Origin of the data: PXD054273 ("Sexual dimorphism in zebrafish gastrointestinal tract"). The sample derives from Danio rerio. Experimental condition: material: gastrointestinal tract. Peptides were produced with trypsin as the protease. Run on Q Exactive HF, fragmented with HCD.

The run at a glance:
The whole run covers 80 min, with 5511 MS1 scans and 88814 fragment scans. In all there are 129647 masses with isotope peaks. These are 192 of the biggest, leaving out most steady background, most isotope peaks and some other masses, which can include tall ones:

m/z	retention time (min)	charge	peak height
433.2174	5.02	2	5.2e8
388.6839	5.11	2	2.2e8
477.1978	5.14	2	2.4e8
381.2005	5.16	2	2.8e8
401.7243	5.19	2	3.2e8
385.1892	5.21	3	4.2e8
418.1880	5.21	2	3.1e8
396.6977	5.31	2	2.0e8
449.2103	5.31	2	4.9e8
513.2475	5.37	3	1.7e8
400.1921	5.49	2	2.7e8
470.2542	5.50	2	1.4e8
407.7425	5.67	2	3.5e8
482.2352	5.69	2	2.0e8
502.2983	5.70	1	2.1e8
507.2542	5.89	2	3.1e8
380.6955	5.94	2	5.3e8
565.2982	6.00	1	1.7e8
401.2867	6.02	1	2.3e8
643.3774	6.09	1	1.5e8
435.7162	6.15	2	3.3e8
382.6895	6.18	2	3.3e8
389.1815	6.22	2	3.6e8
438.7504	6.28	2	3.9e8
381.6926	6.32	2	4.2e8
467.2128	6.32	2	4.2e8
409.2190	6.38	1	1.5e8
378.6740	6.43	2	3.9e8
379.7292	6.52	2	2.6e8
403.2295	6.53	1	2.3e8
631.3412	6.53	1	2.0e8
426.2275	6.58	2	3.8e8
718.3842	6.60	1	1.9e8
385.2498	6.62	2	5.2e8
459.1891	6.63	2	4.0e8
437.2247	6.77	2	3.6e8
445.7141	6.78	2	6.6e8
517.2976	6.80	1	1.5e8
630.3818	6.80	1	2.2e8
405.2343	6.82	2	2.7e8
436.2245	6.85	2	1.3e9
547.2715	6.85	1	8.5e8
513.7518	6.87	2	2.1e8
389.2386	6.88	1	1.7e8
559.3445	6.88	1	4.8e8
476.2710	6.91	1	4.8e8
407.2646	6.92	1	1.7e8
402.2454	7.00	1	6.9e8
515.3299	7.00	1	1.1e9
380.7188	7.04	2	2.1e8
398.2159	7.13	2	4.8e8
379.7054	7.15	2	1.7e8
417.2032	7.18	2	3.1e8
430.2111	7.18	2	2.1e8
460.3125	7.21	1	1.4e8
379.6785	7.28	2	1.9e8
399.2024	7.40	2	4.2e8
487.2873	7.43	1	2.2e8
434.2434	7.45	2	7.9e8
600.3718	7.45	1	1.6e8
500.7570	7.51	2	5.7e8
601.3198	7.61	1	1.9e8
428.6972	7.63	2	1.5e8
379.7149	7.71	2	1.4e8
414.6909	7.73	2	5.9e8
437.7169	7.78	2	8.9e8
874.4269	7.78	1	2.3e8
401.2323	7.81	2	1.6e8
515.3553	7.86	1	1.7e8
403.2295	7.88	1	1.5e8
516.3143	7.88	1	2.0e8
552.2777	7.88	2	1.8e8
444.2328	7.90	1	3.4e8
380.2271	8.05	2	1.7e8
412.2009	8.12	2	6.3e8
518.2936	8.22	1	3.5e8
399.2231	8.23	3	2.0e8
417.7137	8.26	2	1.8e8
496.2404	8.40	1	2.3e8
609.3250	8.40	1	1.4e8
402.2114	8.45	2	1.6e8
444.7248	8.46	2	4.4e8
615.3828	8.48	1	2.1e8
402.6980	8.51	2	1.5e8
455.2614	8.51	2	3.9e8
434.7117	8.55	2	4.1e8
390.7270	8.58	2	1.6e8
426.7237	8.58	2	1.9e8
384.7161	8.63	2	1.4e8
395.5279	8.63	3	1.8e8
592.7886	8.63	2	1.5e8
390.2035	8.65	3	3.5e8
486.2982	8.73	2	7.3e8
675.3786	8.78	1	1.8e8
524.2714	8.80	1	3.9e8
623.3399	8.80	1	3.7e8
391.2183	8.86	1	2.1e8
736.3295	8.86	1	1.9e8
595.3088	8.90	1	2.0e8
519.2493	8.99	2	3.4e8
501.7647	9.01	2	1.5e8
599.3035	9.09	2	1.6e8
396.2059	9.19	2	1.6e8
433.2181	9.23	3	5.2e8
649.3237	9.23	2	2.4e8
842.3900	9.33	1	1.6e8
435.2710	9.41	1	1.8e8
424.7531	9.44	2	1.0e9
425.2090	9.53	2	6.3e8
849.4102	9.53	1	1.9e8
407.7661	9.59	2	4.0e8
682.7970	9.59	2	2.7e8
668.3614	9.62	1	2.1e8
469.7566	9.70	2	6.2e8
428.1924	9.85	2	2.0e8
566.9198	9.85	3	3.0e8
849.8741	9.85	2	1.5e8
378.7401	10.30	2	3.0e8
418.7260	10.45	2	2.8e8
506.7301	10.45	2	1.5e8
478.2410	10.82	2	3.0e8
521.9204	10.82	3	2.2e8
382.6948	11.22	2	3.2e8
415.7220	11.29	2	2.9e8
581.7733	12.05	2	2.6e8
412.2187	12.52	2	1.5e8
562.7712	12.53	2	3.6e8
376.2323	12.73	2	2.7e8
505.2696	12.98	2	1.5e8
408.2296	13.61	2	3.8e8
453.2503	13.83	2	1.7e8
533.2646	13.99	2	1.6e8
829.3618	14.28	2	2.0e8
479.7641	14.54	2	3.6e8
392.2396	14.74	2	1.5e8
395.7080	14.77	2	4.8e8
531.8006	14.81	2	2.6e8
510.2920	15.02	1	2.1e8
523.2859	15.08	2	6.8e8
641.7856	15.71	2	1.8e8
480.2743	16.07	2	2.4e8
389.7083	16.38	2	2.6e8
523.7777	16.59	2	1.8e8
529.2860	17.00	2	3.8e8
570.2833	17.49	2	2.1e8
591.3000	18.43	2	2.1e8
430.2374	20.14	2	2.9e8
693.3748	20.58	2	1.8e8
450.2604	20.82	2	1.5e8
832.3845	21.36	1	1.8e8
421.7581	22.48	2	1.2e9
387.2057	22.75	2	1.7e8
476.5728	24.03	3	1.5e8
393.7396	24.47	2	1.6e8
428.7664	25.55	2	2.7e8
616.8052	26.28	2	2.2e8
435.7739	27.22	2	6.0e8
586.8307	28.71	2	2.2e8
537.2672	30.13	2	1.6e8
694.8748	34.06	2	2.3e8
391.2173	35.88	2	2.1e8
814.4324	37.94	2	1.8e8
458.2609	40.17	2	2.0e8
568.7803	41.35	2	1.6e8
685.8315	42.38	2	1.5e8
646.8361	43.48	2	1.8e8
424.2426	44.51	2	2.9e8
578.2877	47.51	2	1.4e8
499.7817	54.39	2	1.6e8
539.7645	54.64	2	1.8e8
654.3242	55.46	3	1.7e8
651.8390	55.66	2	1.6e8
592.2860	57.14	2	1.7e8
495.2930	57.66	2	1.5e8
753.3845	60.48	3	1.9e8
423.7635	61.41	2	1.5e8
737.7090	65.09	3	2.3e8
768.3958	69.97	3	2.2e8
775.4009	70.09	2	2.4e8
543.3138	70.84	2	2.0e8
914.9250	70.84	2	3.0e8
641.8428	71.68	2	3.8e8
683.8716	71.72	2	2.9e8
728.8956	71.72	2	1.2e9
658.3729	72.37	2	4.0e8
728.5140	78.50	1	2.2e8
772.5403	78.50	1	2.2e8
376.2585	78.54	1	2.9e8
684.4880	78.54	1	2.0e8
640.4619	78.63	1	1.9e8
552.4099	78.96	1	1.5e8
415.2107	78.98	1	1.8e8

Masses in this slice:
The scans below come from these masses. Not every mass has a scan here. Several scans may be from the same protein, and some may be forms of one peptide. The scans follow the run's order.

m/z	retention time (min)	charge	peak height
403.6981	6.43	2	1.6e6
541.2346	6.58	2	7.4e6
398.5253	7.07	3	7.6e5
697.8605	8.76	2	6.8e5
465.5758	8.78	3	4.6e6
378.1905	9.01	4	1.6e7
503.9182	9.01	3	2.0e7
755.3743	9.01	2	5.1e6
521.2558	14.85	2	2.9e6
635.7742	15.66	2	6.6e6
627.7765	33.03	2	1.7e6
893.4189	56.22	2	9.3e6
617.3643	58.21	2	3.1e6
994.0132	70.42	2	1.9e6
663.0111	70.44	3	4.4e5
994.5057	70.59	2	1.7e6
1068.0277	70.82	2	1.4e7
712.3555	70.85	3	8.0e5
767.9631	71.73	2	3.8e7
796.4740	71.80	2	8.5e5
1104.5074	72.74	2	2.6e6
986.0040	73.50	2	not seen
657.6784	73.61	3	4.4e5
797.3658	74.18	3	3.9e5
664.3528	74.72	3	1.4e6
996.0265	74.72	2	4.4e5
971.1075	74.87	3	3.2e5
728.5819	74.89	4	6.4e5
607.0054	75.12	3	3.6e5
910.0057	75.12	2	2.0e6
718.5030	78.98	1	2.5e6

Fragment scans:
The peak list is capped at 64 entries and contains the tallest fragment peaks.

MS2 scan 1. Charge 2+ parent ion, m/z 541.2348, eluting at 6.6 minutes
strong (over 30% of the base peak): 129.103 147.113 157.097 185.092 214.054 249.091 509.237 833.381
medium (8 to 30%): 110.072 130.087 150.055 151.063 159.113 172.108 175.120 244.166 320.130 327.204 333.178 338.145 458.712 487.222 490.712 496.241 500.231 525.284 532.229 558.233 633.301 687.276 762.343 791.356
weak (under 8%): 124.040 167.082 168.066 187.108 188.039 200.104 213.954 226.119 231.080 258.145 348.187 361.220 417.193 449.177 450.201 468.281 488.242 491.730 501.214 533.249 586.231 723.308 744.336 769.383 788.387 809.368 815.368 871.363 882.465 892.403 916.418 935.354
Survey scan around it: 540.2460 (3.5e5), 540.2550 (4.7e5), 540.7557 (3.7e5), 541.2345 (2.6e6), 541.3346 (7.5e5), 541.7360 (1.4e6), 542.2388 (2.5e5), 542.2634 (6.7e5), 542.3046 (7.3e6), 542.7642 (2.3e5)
Putative IDs:
#1 TM[+15.9949]AEHYGEK | 0.99
Explained peaks:
ion	m/z
y7	833.381
parent-CH4SO++	509.237
y1-H2O	129.103
b2	249.091
y1	147.113
b2-CH4SO	185.092
y5	633.301
y4	496.241
y6	762.343
y8-CH4SO++	458.712
y1-NH3	130.087
y8++	490.712
y3	333.178
immonium H	110.072
a5	558.233
internal AEH	338.145
b3	320.130
parent-H2O++	532.229
y6-H2O	744.336
y7++	417.193
y8-CH4SO	916.418
b8-CH4SO	871.363
y2-H2O	258.145
b8	935.354
y7-H2O	815.368
b2-H2O	231.080
b5	586.231

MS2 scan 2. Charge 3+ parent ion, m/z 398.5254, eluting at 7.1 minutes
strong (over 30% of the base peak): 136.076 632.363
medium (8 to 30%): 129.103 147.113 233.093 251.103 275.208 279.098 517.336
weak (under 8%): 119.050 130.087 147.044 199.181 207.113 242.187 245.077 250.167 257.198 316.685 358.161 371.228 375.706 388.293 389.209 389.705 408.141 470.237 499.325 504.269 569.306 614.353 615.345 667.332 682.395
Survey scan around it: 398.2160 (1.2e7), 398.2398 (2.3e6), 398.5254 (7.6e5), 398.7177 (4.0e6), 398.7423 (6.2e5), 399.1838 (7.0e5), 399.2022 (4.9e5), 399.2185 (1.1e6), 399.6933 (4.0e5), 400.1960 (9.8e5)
Putative IDs: none found

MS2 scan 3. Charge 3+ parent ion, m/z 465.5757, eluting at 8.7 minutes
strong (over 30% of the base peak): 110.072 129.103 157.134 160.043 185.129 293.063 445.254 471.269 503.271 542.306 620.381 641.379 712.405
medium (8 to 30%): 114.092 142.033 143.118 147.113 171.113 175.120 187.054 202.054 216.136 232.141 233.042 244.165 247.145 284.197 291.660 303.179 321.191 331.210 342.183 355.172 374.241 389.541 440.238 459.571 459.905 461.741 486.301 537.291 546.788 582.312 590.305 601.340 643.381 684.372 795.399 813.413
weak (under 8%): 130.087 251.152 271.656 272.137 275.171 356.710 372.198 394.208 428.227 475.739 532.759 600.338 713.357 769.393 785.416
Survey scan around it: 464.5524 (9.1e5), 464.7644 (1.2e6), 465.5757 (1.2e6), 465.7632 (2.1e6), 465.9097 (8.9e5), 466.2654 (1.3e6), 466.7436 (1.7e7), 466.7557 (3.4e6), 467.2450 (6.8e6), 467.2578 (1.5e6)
Putative IDs:
#1 IDRPTETHNVGR | 0.99
Explained peaks:
ion	m/z
y4	445.254
immonium H	110.072
b7	813.413
y5++	291.660
y1	175.120
y5	582.312
y6++	342.183
y3	331.210
parent-NH3+++	459.905
parent-H2O+++	459.571
b7-H2O	795.399
y2	232.141
y10+++	389.541
a7	785.416
b9++	532.759
b8++	475.739
y4-NH3	428.227

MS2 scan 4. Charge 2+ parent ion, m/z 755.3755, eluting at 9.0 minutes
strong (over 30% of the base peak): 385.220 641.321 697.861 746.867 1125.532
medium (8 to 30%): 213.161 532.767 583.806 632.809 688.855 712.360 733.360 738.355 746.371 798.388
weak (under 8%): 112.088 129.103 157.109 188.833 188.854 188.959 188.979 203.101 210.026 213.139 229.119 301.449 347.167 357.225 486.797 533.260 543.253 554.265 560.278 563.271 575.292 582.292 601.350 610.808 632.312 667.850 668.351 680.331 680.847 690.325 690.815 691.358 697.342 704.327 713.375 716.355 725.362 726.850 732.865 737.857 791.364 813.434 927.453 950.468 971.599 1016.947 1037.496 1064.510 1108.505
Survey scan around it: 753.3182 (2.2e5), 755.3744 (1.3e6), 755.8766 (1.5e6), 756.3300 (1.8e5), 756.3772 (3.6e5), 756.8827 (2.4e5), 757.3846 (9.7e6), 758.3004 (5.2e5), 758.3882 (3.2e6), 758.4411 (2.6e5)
Against scan 3, the neutral mass is about 115.03 Da heavier. Recurring here: that scan's b9++. Shifted by that mass: that scan's y2 to 347.167 (y3 here), y4 to 560.278 (y5 here), y5 to 697.342 (y6 here).
Putative IDs:
#1 IDRPTETHNVGRD | 0.99
Explained peaks:
ion	m/z
y11++	641.321
parent-NH3++	746.867
y10	1125.532
b3	385.220
b12++	688.855
parent-H2O++	746.371
y7	798.388
b9++	532.767
b6	712.360
y11-NH3++	632.809
y10++	563.271
b12-NH3++	680.331
y12-NH3++	690.325
y10-H2O++	554.265
b10++	582.292
y3	347.167
y6	697.342
y5	560.278
b8	950.468
y11-H2O++	632.312
immonium R-NH3	112.088
b9	1064.510
b11++	610.808
a3	357.225
y5-NH3	543.253
y10-NH3	1108.505
b2	229.119

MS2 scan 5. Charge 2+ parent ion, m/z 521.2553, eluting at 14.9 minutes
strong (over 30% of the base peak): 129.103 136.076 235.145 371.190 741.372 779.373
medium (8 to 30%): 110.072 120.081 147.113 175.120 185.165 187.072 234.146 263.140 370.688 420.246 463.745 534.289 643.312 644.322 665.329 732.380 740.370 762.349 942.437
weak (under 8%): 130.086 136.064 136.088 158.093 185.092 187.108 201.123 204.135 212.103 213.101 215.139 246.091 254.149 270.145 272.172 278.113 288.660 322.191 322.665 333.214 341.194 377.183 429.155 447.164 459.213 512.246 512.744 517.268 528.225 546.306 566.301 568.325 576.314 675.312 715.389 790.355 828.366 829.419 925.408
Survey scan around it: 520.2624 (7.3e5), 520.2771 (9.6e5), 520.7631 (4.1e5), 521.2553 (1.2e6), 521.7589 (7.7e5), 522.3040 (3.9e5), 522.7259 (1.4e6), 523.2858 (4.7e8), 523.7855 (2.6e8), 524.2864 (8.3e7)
Putative IDs:
#1 VYNMNSVSK | 0.99
Explained peaks:
ion	m/z
immonium Y	136.076
a2	235.145
y7	779.373
y1-H2O	129.103
y8	942.437
y6	665.329
b2	263.140
y1	147.113
y5	534.289
y2	234.146
y7-NH3	762.349
y4	420.246
b3	377.183
parent-NH3++	512.744
internal NMNS	447.164
internal NM	246.091
y3	333.214
y1-NH3	130.086
b7-H2O	790.355
internal YN	278.113
y8-NH3	925.408
parent-H2O++	512.246
internal SV	187.108
y5-NH3	517.268

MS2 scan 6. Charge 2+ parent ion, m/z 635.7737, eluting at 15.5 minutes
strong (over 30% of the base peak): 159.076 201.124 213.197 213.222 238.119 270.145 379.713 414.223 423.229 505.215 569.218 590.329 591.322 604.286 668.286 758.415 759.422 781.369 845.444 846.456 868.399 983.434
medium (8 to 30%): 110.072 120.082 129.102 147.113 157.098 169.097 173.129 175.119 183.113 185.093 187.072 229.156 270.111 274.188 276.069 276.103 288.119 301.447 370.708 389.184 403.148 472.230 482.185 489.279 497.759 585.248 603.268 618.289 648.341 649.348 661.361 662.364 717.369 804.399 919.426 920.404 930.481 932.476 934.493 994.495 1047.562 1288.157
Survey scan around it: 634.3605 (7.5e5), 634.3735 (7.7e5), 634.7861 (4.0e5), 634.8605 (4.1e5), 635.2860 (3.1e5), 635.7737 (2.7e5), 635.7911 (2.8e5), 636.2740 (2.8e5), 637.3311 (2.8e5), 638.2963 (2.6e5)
Putative IDs:
#1 TGEDSLVSC[+57.0215]M[+15.9949]R | 0.99
Explained peaks:
ion	m/z
y4	569.218
y5	668.286
y5-CH4SO	604.286
b2	159.076
y6	781.369
y7	868.399
y8	983.434
y8-CH4SO	919.426
y7-CH4SO	804.399
b3	288.119
y1	175.119
y3	482.185
b4	403.148
b6	603.268
y6-CH4SO	717.369
b3-H2O	270.111
y10++	585.248

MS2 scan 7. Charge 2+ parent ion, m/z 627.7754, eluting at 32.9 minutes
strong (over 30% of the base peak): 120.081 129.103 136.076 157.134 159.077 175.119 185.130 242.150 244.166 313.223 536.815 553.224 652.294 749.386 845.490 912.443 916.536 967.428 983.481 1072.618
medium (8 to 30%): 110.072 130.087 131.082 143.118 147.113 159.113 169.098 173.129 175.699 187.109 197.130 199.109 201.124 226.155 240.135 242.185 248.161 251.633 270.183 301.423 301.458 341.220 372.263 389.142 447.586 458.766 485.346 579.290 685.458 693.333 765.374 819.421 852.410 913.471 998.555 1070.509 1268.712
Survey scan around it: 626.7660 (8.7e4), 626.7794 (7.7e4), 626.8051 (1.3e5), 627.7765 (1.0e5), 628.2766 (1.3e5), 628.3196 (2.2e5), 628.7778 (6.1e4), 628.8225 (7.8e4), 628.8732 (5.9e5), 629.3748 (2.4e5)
Compared with scan 6, this peptide measures about 16.00 Da lighter. The peaks in common include scan 6's b2 and y1. Moved by the same mass: scan 6's y4 to 553.224, y5 to 652.294, y6 to 765.374, y7 to 852.410, y8 to 967.428.
Putative IDs:
#1 TGEDSLVSC[+57.0215]MR | 0.99
Explained peaks:
ion	m/z
y4	553.224
y5	652.294
y8	967.428
b2	159.077
y1	175.119
y6	765.374
y7	852.410
a2	131.082

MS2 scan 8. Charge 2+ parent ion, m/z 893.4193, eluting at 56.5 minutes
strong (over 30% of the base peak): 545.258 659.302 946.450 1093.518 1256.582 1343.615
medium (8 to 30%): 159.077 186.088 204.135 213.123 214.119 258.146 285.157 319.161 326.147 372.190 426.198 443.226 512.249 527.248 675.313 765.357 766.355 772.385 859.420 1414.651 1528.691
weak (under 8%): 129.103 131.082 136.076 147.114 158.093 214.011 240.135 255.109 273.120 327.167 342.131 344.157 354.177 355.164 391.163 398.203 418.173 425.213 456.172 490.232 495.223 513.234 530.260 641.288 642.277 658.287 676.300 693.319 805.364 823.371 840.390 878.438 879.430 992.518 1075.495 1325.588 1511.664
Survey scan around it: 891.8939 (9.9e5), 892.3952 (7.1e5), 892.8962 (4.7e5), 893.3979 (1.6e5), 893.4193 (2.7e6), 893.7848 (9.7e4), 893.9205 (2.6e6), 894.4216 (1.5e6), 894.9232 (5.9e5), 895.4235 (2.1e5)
Putative IDs:
#1 SAVNASYFSSINPEDGK | 0.99
Explained peaks:
ion	m/z
y5	545.258
y10	1093.518
y6	659.302
y12	1343.615
y9	946.450
y11	1256.582
b2	159.077
y8	859.420
b5	443.226
y13	1414.651
b3	258.146
internal VN	214.119
y14	1528.691
y3	319.161
y2	204.135
b7-H2O	675.313
b4	372.190
y7	772.385
b5-NH3	426.198
y5-H2O	527.248
internal NA	186.088
internal AVN	285.157
b6-H2O	512.249
internal NAS-H2O	255.109
y6-NH3	642.277
internal NAS	273.120
a2	131.082
b4-NH3	355.164
b6	530.260
b7	693.319
internal PED	342.131
immonium Y	136.076
b6-NH3	513.234
b5-H2O	425.213
b7-NH3	676.300
y6-H2O	641.288
internal NPED	456.172
b8	840.390
y1	147.114
y14-NH3	1511.664
b3-H2O	240.135
internal NA-CO	158.093
y1-H2O	129.103
b4-H2O	354.177
b8-NH3	823.371

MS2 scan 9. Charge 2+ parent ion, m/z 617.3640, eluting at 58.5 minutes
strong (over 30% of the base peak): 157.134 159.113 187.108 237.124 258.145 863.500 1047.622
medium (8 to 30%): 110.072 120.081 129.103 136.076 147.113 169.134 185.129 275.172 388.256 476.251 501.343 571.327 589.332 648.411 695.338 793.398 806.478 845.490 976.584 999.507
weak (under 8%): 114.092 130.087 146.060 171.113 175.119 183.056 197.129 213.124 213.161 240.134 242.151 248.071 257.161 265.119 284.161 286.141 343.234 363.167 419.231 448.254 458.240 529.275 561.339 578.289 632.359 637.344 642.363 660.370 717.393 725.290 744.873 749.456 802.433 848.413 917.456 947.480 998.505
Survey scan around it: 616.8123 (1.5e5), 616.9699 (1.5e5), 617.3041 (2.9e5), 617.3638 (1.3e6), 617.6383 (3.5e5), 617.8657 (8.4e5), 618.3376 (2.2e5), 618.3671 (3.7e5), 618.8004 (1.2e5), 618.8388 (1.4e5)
Putative IDs:
#1 SVALGGTFIIQK | 0.99
Explained peaks:
ion	m/z
y8	863.500
b2	187.108
b3	258.145
a2	159.113
y10	1047.622
internal AL-CO	157.134
y9	976.584
y3	388.256
y7	806.478
y1-H2O	129.103
y1	147.113
immonium F	120.081
internal AL	185.129
y2	275.172
y5	648.411
y8-H2O	845.490
y4	501.343
y1-NH3	130.087
b3-H2O	240.134
internal IQ	242.151
y2-H2O	257.161
internal GGTF	363.167
y6	749.456
internal GTFI	419.231
internal VA	171.113

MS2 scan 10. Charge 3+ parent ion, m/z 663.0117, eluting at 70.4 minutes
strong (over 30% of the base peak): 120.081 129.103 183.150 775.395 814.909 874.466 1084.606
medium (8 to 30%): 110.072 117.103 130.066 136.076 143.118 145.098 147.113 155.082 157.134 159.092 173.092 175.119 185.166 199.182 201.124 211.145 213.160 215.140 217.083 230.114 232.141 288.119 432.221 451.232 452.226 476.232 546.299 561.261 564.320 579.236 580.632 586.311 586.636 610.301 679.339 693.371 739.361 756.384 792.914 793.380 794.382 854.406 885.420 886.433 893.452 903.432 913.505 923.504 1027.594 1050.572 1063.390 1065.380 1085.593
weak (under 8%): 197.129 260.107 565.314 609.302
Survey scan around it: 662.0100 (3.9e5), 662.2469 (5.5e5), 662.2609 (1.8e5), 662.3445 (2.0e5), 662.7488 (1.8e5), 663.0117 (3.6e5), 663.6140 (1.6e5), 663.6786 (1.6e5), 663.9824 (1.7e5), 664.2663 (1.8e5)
Putative IDs:
#1 TAGINGELM[+15.9949]PLVLTEAEGR | 0.99
Explained peaks:
ion	m/z
y8	874.466
y7	775.395
y10	1084.606
b9	903.432
y1	175.119
b8	756.384
y2	232.141
b2	173.092
y5	561.261
b3	230.114
y4	432.221
a2	145.098
b8-NH3	739.361
b2-H2O	155.082
b9-H2O	885.420

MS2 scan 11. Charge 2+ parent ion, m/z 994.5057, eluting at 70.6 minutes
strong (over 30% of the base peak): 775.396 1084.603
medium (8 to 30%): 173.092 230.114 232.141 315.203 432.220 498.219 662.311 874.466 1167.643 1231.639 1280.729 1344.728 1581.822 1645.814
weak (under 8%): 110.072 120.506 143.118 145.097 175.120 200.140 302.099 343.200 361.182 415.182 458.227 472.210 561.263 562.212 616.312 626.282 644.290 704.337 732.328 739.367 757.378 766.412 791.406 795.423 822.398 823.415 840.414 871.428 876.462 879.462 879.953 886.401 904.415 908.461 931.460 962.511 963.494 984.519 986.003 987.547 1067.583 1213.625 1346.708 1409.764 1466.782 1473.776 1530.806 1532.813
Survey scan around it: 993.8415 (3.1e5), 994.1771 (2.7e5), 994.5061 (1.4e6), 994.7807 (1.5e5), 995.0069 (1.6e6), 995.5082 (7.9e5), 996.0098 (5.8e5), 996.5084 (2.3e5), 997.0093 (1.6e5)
Compared with scan 10, the neutral mass is about 0.98 Da heavier. Recurring here: scan 10's b3, y1, y2, y4, y5, y7, y8 and y10. Shifted by that mass: that scan's b8 to 757.378, b9 to 904.415.
Putative IDs:
#1 TAGIN[+0.9840]GELM[+15.9949]PLVLTEAEGR | 0.99
Explained peaks:
ion	m/z
y10	1084.603
y7	775.396
b3	230.114
y15	1645.814
y11	1231.639
a4	315.203
y6	662.311
y15-CH4SO	1581.822
y8	874.466
y11-CH4SO	1167.643
y12-CH4SO	1280.729
y12	1344.728
b2	173.092
y4	432.220
b6-NH3	498.219
y2	232.141
y5	561.263
y16++	879.953
b7	644.290
y14	1530.806
parent-CH4SO++	962.511
internal IN[+0.9840]GE	415.182
internal N[+0.9840]GE	302.099
b9	904.415
b4	343.200
b9-H2O	886.401
b7-H2O	626.282
b8	757.378
y17++	908.461
y14-CH4SO	1466.782
y13	1473.776
y3	361.182
y17-CH4SO++	876.462
a2	145.097
y13-CH4SO	1409.764
b12	1213.625
b8-H2O	739.367
b9-CH4SO	840.414
y1	175.120
y16-NH3++	871.428
parent-NH3++	986.003
b5	458.227
y15++	823.415
y9	987.547
y10-NH3	1067.583

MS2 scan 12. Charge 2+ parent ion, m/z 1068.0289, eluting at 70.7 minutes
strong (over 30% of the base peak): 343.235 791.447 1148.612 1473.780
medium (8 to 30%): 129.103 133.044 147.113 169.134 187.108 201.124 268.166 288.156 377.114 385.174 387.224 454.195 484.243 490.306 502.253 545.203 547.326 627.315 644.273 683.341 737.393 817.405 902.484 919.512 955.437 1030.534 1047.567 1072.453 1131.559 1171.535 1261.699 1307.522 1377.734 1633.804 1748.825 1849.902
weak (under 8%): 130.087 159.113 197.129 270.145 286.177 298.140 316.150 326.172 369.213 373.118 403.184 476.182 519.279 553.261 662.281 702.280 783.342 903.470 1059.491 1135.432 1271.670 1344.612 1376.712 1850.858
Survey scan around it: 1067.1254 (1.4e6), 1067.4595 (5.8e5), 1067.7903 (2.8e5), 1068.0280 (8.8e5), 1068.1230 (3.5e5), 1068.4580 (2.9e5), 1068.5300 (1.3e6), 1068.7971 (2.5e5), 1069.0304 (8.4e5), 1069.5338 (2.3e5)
Putative IDs:
#1 VSVTDC[+57.0215]PDLTQQPFGFPVK | 0.99
Explained peaks:
ion	m/z
y13	1473.780
y7	791.447
y3	343.235
y10	1148.612
b3-H2O	268.166
b2	187.108
y1	147.113
y8-NH3	902.484
y14	1633.804
y9	1047.567
y11	1261.699
y5	547.326
immonium C(cam)	133.044
y15	1748.825
internal TDC[+57.0215]	377.114
y8	919.512
b5-H2O	484.243
b4	387.224
y14++	817.405
y9-NH3	1030.534
y13++	737.393
b5	502.253
internal VT	201.124
b6-H2O	644.273
y4	490.306
internal PDLTQQ	683.341
y16	1849.902
internal SVT	288.156
internal PV-CO	169.134
y1-H2O	129.103
y12	1376.712
b3	286.177
y1-NH3	130.087
internal VTDC[+57.0215]	476.182
internal SVT-H2O	270.145
internal SVTD	403.184
b4-H2O	369.213
b6	662.281
internal VTD	316.150
internal PV	197.129
internal DC[+57.0215]P	373.118
internal VTD-H2O	298.140
internal PDL	326.172
b12	1344.612
a2	159.113

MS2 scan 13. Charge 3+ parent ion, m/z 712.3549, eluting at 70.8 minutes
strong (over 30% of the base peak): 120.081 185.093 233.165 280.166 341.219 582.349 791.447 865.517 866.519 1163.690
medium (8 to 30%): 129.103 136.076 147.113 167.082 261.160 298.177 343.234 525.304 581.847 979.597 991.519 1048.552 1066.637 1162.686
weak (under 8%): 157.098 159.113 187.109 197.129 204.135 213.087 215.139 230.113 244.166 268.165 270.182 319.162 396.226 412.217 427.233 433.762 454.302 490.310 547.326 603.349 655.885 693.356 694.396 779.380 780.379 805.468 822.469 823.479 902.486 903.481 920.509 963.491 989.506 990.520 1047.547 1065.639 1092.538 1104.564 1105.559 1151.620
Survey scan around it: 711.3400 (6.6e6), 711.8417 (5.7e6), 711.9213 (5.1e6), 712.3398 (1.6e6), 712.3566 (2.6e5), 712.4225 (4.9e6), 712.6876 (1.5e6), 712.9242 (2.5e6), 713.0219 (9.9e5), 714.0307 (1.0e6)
The same neutral mass as scan 12, at another charge and at about the same time. The peaks in common include that scan's b2, y1, y3, y4, y5, y7 and y9.
Putative IDs:
#1 VSVTDC[+57.0215]PDLTQQPFGFPVK | 0.90
Explained peaks:
ion	m/z
immonium F	120.081
y7	791.447
y3	343.234
y1	147.113
y9 M+1	1048.552
y1-H2O	129.103
b2	187.109
y9	1047.547
y4	490.310
y8-NH3 M+1	903.481
y8-NH3	902.486
b3-H2O	268.165
y5	547.326
a2	159.113
y6	694.396
y7++	396.226

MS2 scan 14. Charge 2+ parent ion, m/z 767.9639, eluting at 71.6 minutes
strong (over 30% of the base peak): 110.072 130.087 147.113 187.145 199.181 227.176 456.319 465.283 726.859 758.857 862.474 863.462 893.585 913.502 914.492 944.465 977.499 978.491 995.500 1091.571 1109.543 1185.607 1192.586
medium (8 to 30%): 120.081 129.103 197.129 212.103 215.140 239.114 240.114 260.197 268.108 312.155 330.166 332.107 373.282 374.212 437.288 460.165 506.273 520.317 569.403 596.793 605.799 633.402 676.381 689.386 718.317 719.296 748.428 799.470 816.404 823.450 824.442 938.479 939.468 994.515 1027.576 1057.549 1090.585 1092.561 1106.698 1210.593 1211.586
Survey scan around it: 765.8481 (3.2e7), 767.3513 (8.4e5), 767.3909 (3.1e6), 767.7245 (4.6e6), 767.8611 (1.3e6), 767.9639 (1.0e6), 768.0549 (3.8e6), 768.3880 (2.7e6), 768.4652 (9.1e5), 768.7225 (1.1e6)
Putative IDs:
#1 ITDVGGVPNLIPLVK | 0.99
Explained peaks:
ion	m/z
y4	456.319
y8	893.585
y1	147.113
a2	187.145
y1-NH3	130.087
b3	330.166
y11	1106.698
y5	569.403
b2	215.140
y1-H2O	129.103
b3-H2O	312.155
b2-H2O	197.129

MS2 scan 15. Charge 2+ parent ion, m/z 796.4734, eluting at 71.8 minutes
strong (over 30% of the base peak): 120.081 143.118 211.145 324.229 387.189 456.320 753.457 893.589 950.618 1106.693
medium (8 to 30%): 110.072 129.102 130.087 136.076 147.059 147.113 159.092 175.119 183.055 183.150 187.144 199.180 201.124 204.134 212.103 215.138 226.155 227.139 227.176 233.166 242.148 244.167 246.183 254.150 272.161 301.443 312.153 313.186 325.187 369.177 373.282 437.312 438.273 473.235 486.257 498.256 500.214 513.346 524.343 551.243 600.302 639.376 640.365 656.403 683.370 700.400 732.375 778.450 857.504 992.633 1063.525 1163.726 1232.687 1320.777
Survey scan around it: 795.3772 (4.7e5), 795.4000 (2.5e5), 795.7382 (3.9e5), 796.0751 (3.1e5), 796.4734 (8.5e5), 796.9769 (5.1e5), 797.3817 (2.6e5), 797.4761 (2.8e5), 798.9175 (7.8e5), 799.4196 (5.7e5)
Against scan 14, this peptide measures about 57.02 Da heavier. The peaks in common include that scan's y1, y4, y8 and y11. Shifted by that mass: that scan's b2 to 272.161, b3 to 387.189.
Putative IDs:
#1 [+57.0215]-ITDVGGVPNLIPLVK | 0.75
Explained peaks:
ion	m/z
a1	143.118
y4	456.320
internal LIP	324.229
y8	893.589
b3	387.189
y11	1106.693
b3-H2O	369.177
internal LIPL	437.312
y1	147.113
b6	600.302
internal PNLI	438.273
b2	272.161
y1-H2O	129.102
internal PNL	325.187
b4	486.257
a2	244.167
y1-NH3	130.087
y13	1320.777
b2-H2O	254.150
internal VGGV	313.186
y2	246.183

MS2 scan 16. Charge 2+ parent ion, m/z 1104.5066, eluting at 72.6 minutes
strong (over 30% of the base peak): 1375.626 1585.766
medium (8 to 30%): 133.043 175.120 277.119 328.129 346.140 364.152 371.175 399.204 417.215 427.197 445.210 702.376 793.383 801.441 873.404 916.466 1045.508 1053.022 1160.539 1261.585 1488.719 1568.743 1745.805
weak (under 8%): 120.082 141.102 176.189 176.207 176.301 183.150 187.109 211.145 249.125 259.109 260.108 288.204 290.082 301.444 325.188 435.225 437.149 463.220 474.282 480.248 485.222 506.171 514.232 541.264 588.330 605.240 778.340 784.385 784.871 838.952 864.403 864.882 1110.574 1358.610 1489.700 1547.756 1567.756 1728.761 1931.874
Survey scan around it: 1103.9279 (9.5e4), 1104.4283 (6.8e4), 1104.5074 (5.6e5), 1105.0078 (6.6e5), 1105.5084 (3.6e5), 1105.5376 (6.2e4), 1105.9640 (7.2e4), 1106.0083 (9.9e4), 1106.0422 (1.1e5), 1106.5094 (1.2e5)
Putative IDs:
#1 EFSVC[+57.0215]PLNTDEDVNNWLR | 0.99
Explained peaks:
ion	m/z
y13	1585.766
y11	1375.626
b3-H2O	346.140
y14	1745.805
b4-H2O	445.210
y10	1261.585
y14++	873.404
y13++	793.383
y9	1160.539
b3	364.152
y8	1045.508
y5	702.376
y13-NH3	1568.743
immonium C(cam)	133.043
y6	801.441
internal C[+57.0215]PL	371.175
y7	916.466
y12	1488.719
b2	277.119
y1	175.120
a2	249.125
b5-H2O	605.240
y14-NH3++	864.882
internal PLN	325.188
y11-NH3	1358.610
y2	288.204
y13-NH3++	784.871
b4	463.220
y13-H2O++	784.385
b2-H2O	259.109
internal PL-CO	183.150
y13-H2O	1567.756
y4	588.330
y3	474.282
internal VC[+57.0215]	260.108
y14-NH3	1728.761
y14-H2O++	864.403
a4	435.225
internal PL	211.145
immonium F	120.082
internal SV	187.109
internal C[+57.0215]PLN	485.222
internal PLNTD	541.264

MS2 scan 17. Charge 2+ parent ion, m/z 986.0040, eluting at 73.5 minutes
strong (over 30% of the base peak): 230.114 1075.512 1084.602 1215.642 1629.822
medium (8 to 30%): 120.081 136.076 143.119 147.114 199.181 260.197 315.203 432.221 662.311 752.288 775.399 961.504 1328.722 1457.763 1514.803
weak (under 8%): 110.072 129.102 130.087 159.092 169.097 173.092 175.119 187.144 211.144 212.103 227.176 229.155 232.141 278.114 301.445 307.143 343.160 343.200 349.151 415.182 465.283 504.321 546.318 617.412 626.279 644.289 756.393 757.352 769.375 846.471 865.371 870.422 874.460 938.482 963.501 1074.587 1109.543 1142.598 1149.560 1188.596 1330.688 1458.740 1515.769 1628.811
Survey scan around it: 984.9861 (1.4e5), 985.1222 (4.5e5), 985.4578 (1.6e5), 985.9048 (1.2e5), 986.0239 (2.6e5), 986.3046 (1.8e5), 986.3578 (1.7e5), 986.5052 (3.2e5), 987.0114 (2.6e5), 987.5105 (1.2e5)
Compared with scan 10, this peptide measures about 16.02 Da lighter. The peaks in common include scan 10's b3, b8, y1, y2, y4, y7, y8 and y10.
Putative IDs:
#1 TAGINGELMPLVLTEAEGR | 0.90
Explained peaks:
ion	m/z
y10	1084.602
y11	1215.642
b3	230.114
y12	1328.722
a4	315.203
y7	775.399
y14	1514.803
y13	1457.763
y6	662.311
y4	432.221
y8	874.460
y2	232.141
b2	173.092
b7-NH3	626.279
y15	1628.811
y1	175.119
internal PL	211.144
b4	343.200
b8	756.393
b3-H2O	212.103

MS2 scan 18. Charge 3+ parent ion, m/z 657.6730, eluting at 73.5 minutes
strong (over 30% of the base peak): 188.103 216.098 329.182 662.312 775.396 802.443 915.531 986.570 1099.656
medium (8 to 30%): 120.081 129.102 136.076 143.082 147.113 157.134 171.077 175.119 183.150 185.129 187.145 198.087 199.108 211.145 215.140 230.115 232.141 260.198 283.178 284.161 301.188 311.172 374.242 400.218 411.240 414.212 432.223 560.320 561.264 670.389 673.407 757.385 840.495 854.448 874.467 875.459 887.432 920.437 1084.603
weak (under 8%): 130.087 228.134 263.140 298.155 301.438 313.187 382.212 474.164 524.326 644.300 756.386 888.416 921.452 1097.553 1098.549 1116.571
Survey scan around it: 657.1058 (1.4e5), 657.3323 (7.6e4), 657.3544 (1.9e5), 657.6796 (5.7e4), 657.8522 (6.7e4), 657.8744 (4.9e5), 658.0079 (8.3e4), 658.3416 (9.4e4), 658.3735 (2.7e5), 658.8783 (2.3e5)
The same neutral mass as scan 17, at another charge and at about the same time. Recurring here: that scan's b8, y1, y2, y4, y6, y7, y8 and y10.
Putative IDs:
#1 TAGINGELMPLVLTEAEGR | 0.90
Explained peaks:
ion	m/z
y6	662.312
y7	775.396
y10	1084.603
y8	874.467
y4	432.223
y5	561.264
b3	230.115
y1	175.119
y7-H2O	757.385
y4-H2O	414.212
y2	232.141
b9	887.432
b8	756.386
y6-H2O	644.300

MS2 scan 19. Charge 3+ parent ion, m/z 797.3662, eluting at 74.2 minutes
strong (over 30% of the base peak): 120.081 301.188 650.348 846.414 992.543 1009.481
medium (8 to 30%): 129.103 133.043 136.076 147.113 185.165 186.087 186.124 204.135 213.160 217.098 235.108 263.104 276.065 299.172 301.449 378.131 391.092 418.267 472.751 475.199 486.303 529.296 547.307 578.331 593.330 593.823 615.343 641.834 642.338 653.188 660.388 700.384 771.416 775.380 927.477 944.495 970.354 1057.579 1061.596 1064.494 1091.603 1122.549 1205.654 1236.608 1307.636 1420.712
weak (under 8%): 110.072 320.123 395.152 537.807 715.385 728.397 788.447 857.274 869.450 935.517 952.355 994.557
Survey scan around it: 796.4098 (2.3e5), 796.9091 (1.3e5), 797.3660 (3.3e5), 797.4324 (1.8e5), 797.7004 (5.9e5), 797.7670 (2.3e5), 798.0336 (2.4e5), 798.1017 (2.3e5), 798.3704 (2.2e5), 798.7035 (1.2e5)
Putative IDs:
#1 FDDC[+57.0215]DFGLLANLYAC[+57.0215]EGKPGK | 0.99
Explained peaks:
ion	m/z
immonium F	120.081
y9	1009.481
y3	301.188
y8	846.414
immonium Y	136.076
y1-H2O	129.103
a2	235.108
y12	1307.636
b2	263.104
y2	204.135
y7	775.380
b8	970.354
b3	378.131
y10	1122.549
y11	1236.608
y2-H2O	186.124
b5	653.188
y13	1420.712
internal AN	186.087
y5	486.303
internal DDC[+57.0215]	391.092
y1	147.113
internal C[+57.0215]EGK	475.199
y6-H2O++	299.172
immonium C(cam)	133.043
y6	615.343
internal DC[+57.0215]	276.065
y19++	1064.494
internal DFG	320.123
y16++	869.450
b7	857.274
b8-H2O	952.355

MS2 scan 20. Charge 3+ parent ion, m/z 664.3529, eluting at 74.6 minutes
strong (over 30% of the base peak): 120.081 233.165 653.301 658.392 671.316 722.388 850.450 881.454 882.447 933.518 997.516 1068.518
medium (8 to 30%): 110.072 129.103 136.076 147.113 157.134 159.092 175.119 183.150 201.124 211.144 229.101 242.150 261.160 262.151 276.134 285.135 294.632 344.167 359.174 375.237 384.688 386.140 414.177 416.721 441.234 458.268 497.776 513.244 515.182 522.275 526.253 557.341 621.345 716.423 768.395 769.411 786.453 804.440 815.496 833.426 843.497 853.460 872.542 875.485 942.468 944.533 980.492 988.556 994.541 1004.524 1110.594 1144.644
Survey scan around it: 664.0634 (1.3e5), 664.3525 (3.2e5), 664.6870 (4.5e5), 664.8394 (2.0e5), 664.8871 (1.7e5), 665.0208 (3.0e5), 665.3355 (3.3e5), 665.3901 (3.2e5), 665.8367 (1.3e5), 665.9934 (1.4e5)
Putative IDs:
#1 HFEVSAPLIFQTVM[+15.9949]ISR | 0.99
Explained peaks:
ion	m/z
immonium F	120.081
b6	671.316
b8	881.454
internal IF-CO	233.165
y6	722.388
y8	997.516
y8-CH4SO	933.518
y7	850.450
y6-CH4SO	658.392
b6-H2O	653.301
b9	994.541
b7++	384.688
y7-CH4SO	786.453
y4	522.275
y5	621.345
internal FQ	276.134
y1	175.119
b4	513.244
y2	262.151
immonium H	110.072
a8	853.460
internal IF	261.160
internal PL	211.144
y8-NH3	980.492
y5-CH4SO	557.341
b2	285.135
y3	375.237
internal TV	201.124
b3	414.177
internal PL-CO	183.150
b8++	441.234
y7-H2O++	416.721
y7-NH3	833.426
y9	1110.594
b9++	497.776

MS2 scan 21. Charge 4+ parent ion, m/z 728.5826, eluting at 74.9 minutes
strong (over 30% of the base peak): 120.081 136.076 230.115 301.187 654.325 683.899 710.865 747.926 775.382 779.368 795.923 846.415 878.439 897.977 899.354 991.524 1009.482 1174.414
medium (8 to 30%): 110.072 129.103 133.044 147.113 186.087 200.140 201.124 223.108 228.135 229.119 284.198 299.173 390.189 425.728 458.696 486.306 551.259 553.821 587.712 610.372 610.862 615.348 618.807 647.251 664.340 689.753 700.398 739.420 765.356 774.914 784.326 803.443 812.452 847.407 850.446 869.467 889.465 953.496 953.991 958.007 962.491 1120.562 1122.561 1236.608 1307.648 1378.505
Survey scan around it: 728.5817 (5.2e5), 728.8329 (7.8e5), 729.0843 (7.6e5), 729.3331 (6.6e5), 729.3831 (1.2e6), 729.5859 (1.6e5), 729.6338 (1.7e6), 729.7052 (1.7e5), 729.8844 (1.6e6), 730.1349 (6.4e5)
Against scan 19, the neutral mass is about 521.22 Da heavier. Shared peaks include scan 19's y5, y6, y7, y8, y9, y10, y11 and y12. Shifted by that mass: that scan's b2 to 784.326 (b6 here), b3 to 899.354 (b7 here), b5 to 1174.414 (b9 here), b7 to 1378.505 (b11 here).
Putative IDs:
#1 YSDRFDDC[+57.0215]DFGLLANLYAC[+57.0215]EGKPGK | 0.99
Explained peaks:
ion	m/z
immonium Y	136.076
immonium F	120.081
y9	1009.482
y3	301.187
b9	1174.414
y8	846.415
b7	899.354
y12++	654.325
y7	775.382
y13++	710.865
y15++	795.923
b11	1378.505
y1-H2O	129.103
internal NL-CO	200.140
y11	1236.608
y6-H2O++	299.173
b9++	587.712
y10	1122.561
internal NL	228.135
immonium C(cam)	133.044
y5	486.306
y12	1307.648
b6	784.326
internal AN	186.087
a2	223.108
y6	615.348
b11++	689.753
y11++	618.807
internal GLL	284.198
y1	147.113

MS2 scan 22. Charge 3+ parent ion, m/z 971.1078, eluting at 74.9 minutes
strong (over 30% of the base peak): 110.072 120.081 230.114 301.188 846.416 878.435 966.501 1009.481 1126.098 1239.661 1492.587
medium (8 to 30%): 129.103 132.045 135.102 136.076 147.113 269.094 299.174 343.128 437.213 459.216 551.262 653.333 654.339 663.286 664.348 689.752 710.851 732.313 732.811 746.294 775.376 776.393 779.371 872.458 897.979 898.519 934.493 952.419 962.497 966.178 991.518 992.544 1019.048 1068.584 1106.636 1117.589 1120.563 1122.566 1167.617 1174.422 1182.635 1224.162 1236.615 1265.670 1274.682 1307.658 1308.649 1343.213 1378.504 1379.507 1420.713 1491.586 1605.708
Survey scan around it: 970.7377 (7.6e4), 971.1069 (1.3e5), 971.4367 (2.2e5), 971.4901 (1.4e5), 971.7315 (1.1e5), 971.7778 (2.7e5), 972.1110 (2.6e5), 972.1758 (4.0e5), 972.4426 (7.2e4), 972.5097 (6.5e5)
The same neutral mass as scan 21, at another charge and at about the same time. Recurring here: scan 21's y1, y3, y7, y8, y9, y10, y11 and y12.
Putative IDs:
#1 YSDRFDDC[+57.0215]DFGLLANLYAC[+57.0215]EGKPGK | 0.90
Explained peaks:
ion	m/z
y9	1009.481
y3	301.188
y8	846.416
immonium F	120.081
b12 M+1	1492.587
b11 M+1	1379.507
b12	1491.586
b11	1378.504
y12	1307.658
y11	1236.615
immonium Y	136.076
b11++	689.752
y7	775.376
y1-H2O	129.103
b12++	746.294
y10	1122.566
y13	1420.713
b9	1174.422
y1	147.113
y6-H2O++	299.174

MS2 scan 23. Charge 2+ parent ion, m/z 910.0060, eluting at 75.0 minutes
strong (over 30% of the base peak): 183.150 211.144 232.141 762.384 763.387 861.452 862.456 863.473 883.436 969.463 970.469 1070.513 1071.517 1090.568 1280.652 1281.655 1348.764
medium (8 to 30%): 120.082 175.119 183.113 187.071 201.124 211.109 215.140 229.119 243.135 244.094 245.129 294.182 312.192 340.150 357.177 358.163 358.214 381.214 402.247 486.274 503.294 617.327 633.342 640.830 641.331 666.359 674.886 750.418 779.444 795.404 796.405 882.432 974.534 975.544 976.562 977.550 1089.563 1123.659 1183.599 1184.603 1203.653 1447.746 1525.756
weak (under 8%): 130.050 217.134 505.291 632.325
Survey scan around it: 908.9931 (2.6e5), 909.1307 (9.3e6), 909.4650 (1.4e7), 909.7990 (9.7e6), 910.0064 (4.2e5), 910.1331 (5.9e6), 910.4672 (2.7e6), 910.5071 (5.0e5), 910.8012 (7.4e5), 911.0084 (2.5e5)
Putative IDs:
#1 EVELPGAFILGAGAISFK | 0.90
Explained peaks:
ion	m/z
y14	1348.764
b3	358.163
b2	229.119
a2	201.124
y8	750.418
b2-H2O	211.109
b3-H2O	340.150
immonium F	120.082
y2	294.182
y11	1123.659
y14++	674.886
y3	381.214

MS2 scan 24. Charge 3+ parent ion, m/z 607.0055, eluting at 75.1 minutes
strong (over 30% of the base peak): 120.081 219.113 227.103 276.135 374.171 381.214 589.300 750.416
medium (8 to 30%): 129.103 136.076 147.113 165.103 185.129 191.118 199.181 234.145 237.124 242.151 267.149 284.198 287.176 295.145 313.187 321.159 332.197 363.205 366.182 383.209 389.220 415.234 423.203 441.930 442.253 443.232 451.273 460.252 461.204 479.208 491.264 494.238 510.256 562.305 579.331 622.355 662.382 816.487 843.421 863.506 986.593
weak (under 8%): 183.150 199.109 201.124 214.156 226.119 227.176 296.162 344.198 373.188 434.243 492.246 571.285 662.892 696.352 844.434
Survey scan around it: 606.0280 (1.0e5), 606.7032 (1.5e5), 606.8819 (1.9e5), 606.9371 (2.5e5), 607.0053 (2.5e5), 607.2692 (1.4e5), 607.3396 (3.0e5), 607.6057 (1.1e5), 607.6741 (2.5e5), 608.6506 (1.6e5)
Putative IDs:
#1 EVELPGAFILGAGAISFK | 0.90
Explained peaks:
ion	m/z
y3	381.214
immonium F	120.081
internal GAF	276.135
y8	750.416
internal GAFI	389.220
y1-H2O	129.103
internal AFI	332.197
internal LGA	242.151
y1	147.113
y9	863.506
internal AGAI	313.187
b8	843.421
y6	622.355
internal ILG	284.198
y3-H2O	363.205
a2	201.124
internal PGAF	373.188
b7	696.352
internal PGA	226.119

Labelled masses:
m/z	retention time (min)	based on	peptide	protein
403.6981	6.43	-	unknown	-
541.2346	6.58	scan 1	TM[+15.9949]AEHYGEK	zgc:85789
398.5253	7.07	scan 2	unknown	-
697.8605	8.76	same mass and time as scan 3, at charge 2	IDRPTETHNVGR	zgc:85789
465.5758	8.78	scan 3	IDRPTETHNVGR	zgc:85789
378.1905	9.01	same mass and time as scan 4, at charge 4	IDRPTETHNVGRD	zgc:85789
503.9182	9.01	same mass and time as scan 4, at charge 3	IDRPTETHNVGRD	zgc:85789
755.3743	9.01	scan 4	IDRPTETHNVGRD	zgc:85789
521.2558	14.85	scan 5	VYNMNSVSK	zgc:85789
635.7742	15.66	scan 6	TGEDSLVSC[+57.0215]M[+15.9949]R	zgc:85789
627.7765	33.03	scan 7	TGEDSLVSC[+57.0215]MR	zgc:85789
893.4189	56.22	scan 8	SAVNASYFSSINPEDGK	zgc:85789
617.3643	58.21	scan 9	SVALGGTFIIQK	zgc:85789
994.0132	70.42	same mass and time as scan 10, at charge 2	TAGINGELM[+15.9949]PLVLTEAEGR	zgc:85789
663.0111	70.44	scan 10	TAGINGELM[+15.9949]PLVLTEAEGR	zgc:85789
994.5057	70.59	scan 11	TAGIN[+0.9840]GELM[+15.9949]PLVLTEAEGR	zgc:85789
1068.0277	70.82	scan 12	VSVTDC[+57.0215]PDLTQQPFGFPVK	zgc:85789
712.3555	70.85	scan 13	VSVTDC[+57.0215]PDLTQQPFGFPVK	zgc:85789
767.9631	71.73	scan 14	ITDVGGVPNLIPLVK	zgc:85789
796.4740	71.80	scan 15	[+57.0215]-ITDVGGVPNLIPLVK (uncertain)	zgc:85789, if the peptide is right
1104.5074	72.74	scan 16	EFSVC[+57.0215]PLNTDEDVNNWLR	zgc:85789
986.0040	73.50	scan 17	TAGINGELMPLVLTEAEGR	zgc:85789
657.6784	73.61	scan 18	TAGINGELMPLVLTEAEGR	zgc:85789
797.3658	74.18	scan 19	FDDC[+57.0215]DFGLLANLYAC[+57.0215]EGKPGK	zgc:85789
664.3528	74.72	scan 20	HFEVSAPLIFQTVM[+15.9949]ISR	zgc:85789
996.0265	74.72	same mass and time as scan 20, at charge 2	HFEVSAPLIFQTVM[+15.9949]ISR	zgc:85789
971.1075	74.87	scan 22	YSDRFDDC[+57.0215]DFGLLANLYAC[+57.0215]EGKPGK	zgc:85789
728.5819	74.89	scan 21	YSDRFDDC[+57.0215]DFGLLANLYAC[+57.0215]EGKPGK	zgc:85789
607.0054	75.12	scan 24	EVELPGAFILGAGAISFK	zgc:85789
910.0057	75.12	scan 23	EVELPGAFILGAGAISFK	zgc:85789
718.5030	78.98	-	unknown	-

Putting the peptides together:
- Scans 1, 3, 4, 5, 6, 7, 8, 9, 10, 11, 12, 13, 14, 16, 17, 18, 19, 20, 21, 22, 23 and 24: 15 peptides of Ester hydrolase C11orf54 homolog (zgc:85789, Q6NWE0). These scans cover residues 37-55, 63-77, 81-143, 149-173, 183-193, 195-215, 226-260 and 307-319 of its 319 residues. Scan 15 may belong here too.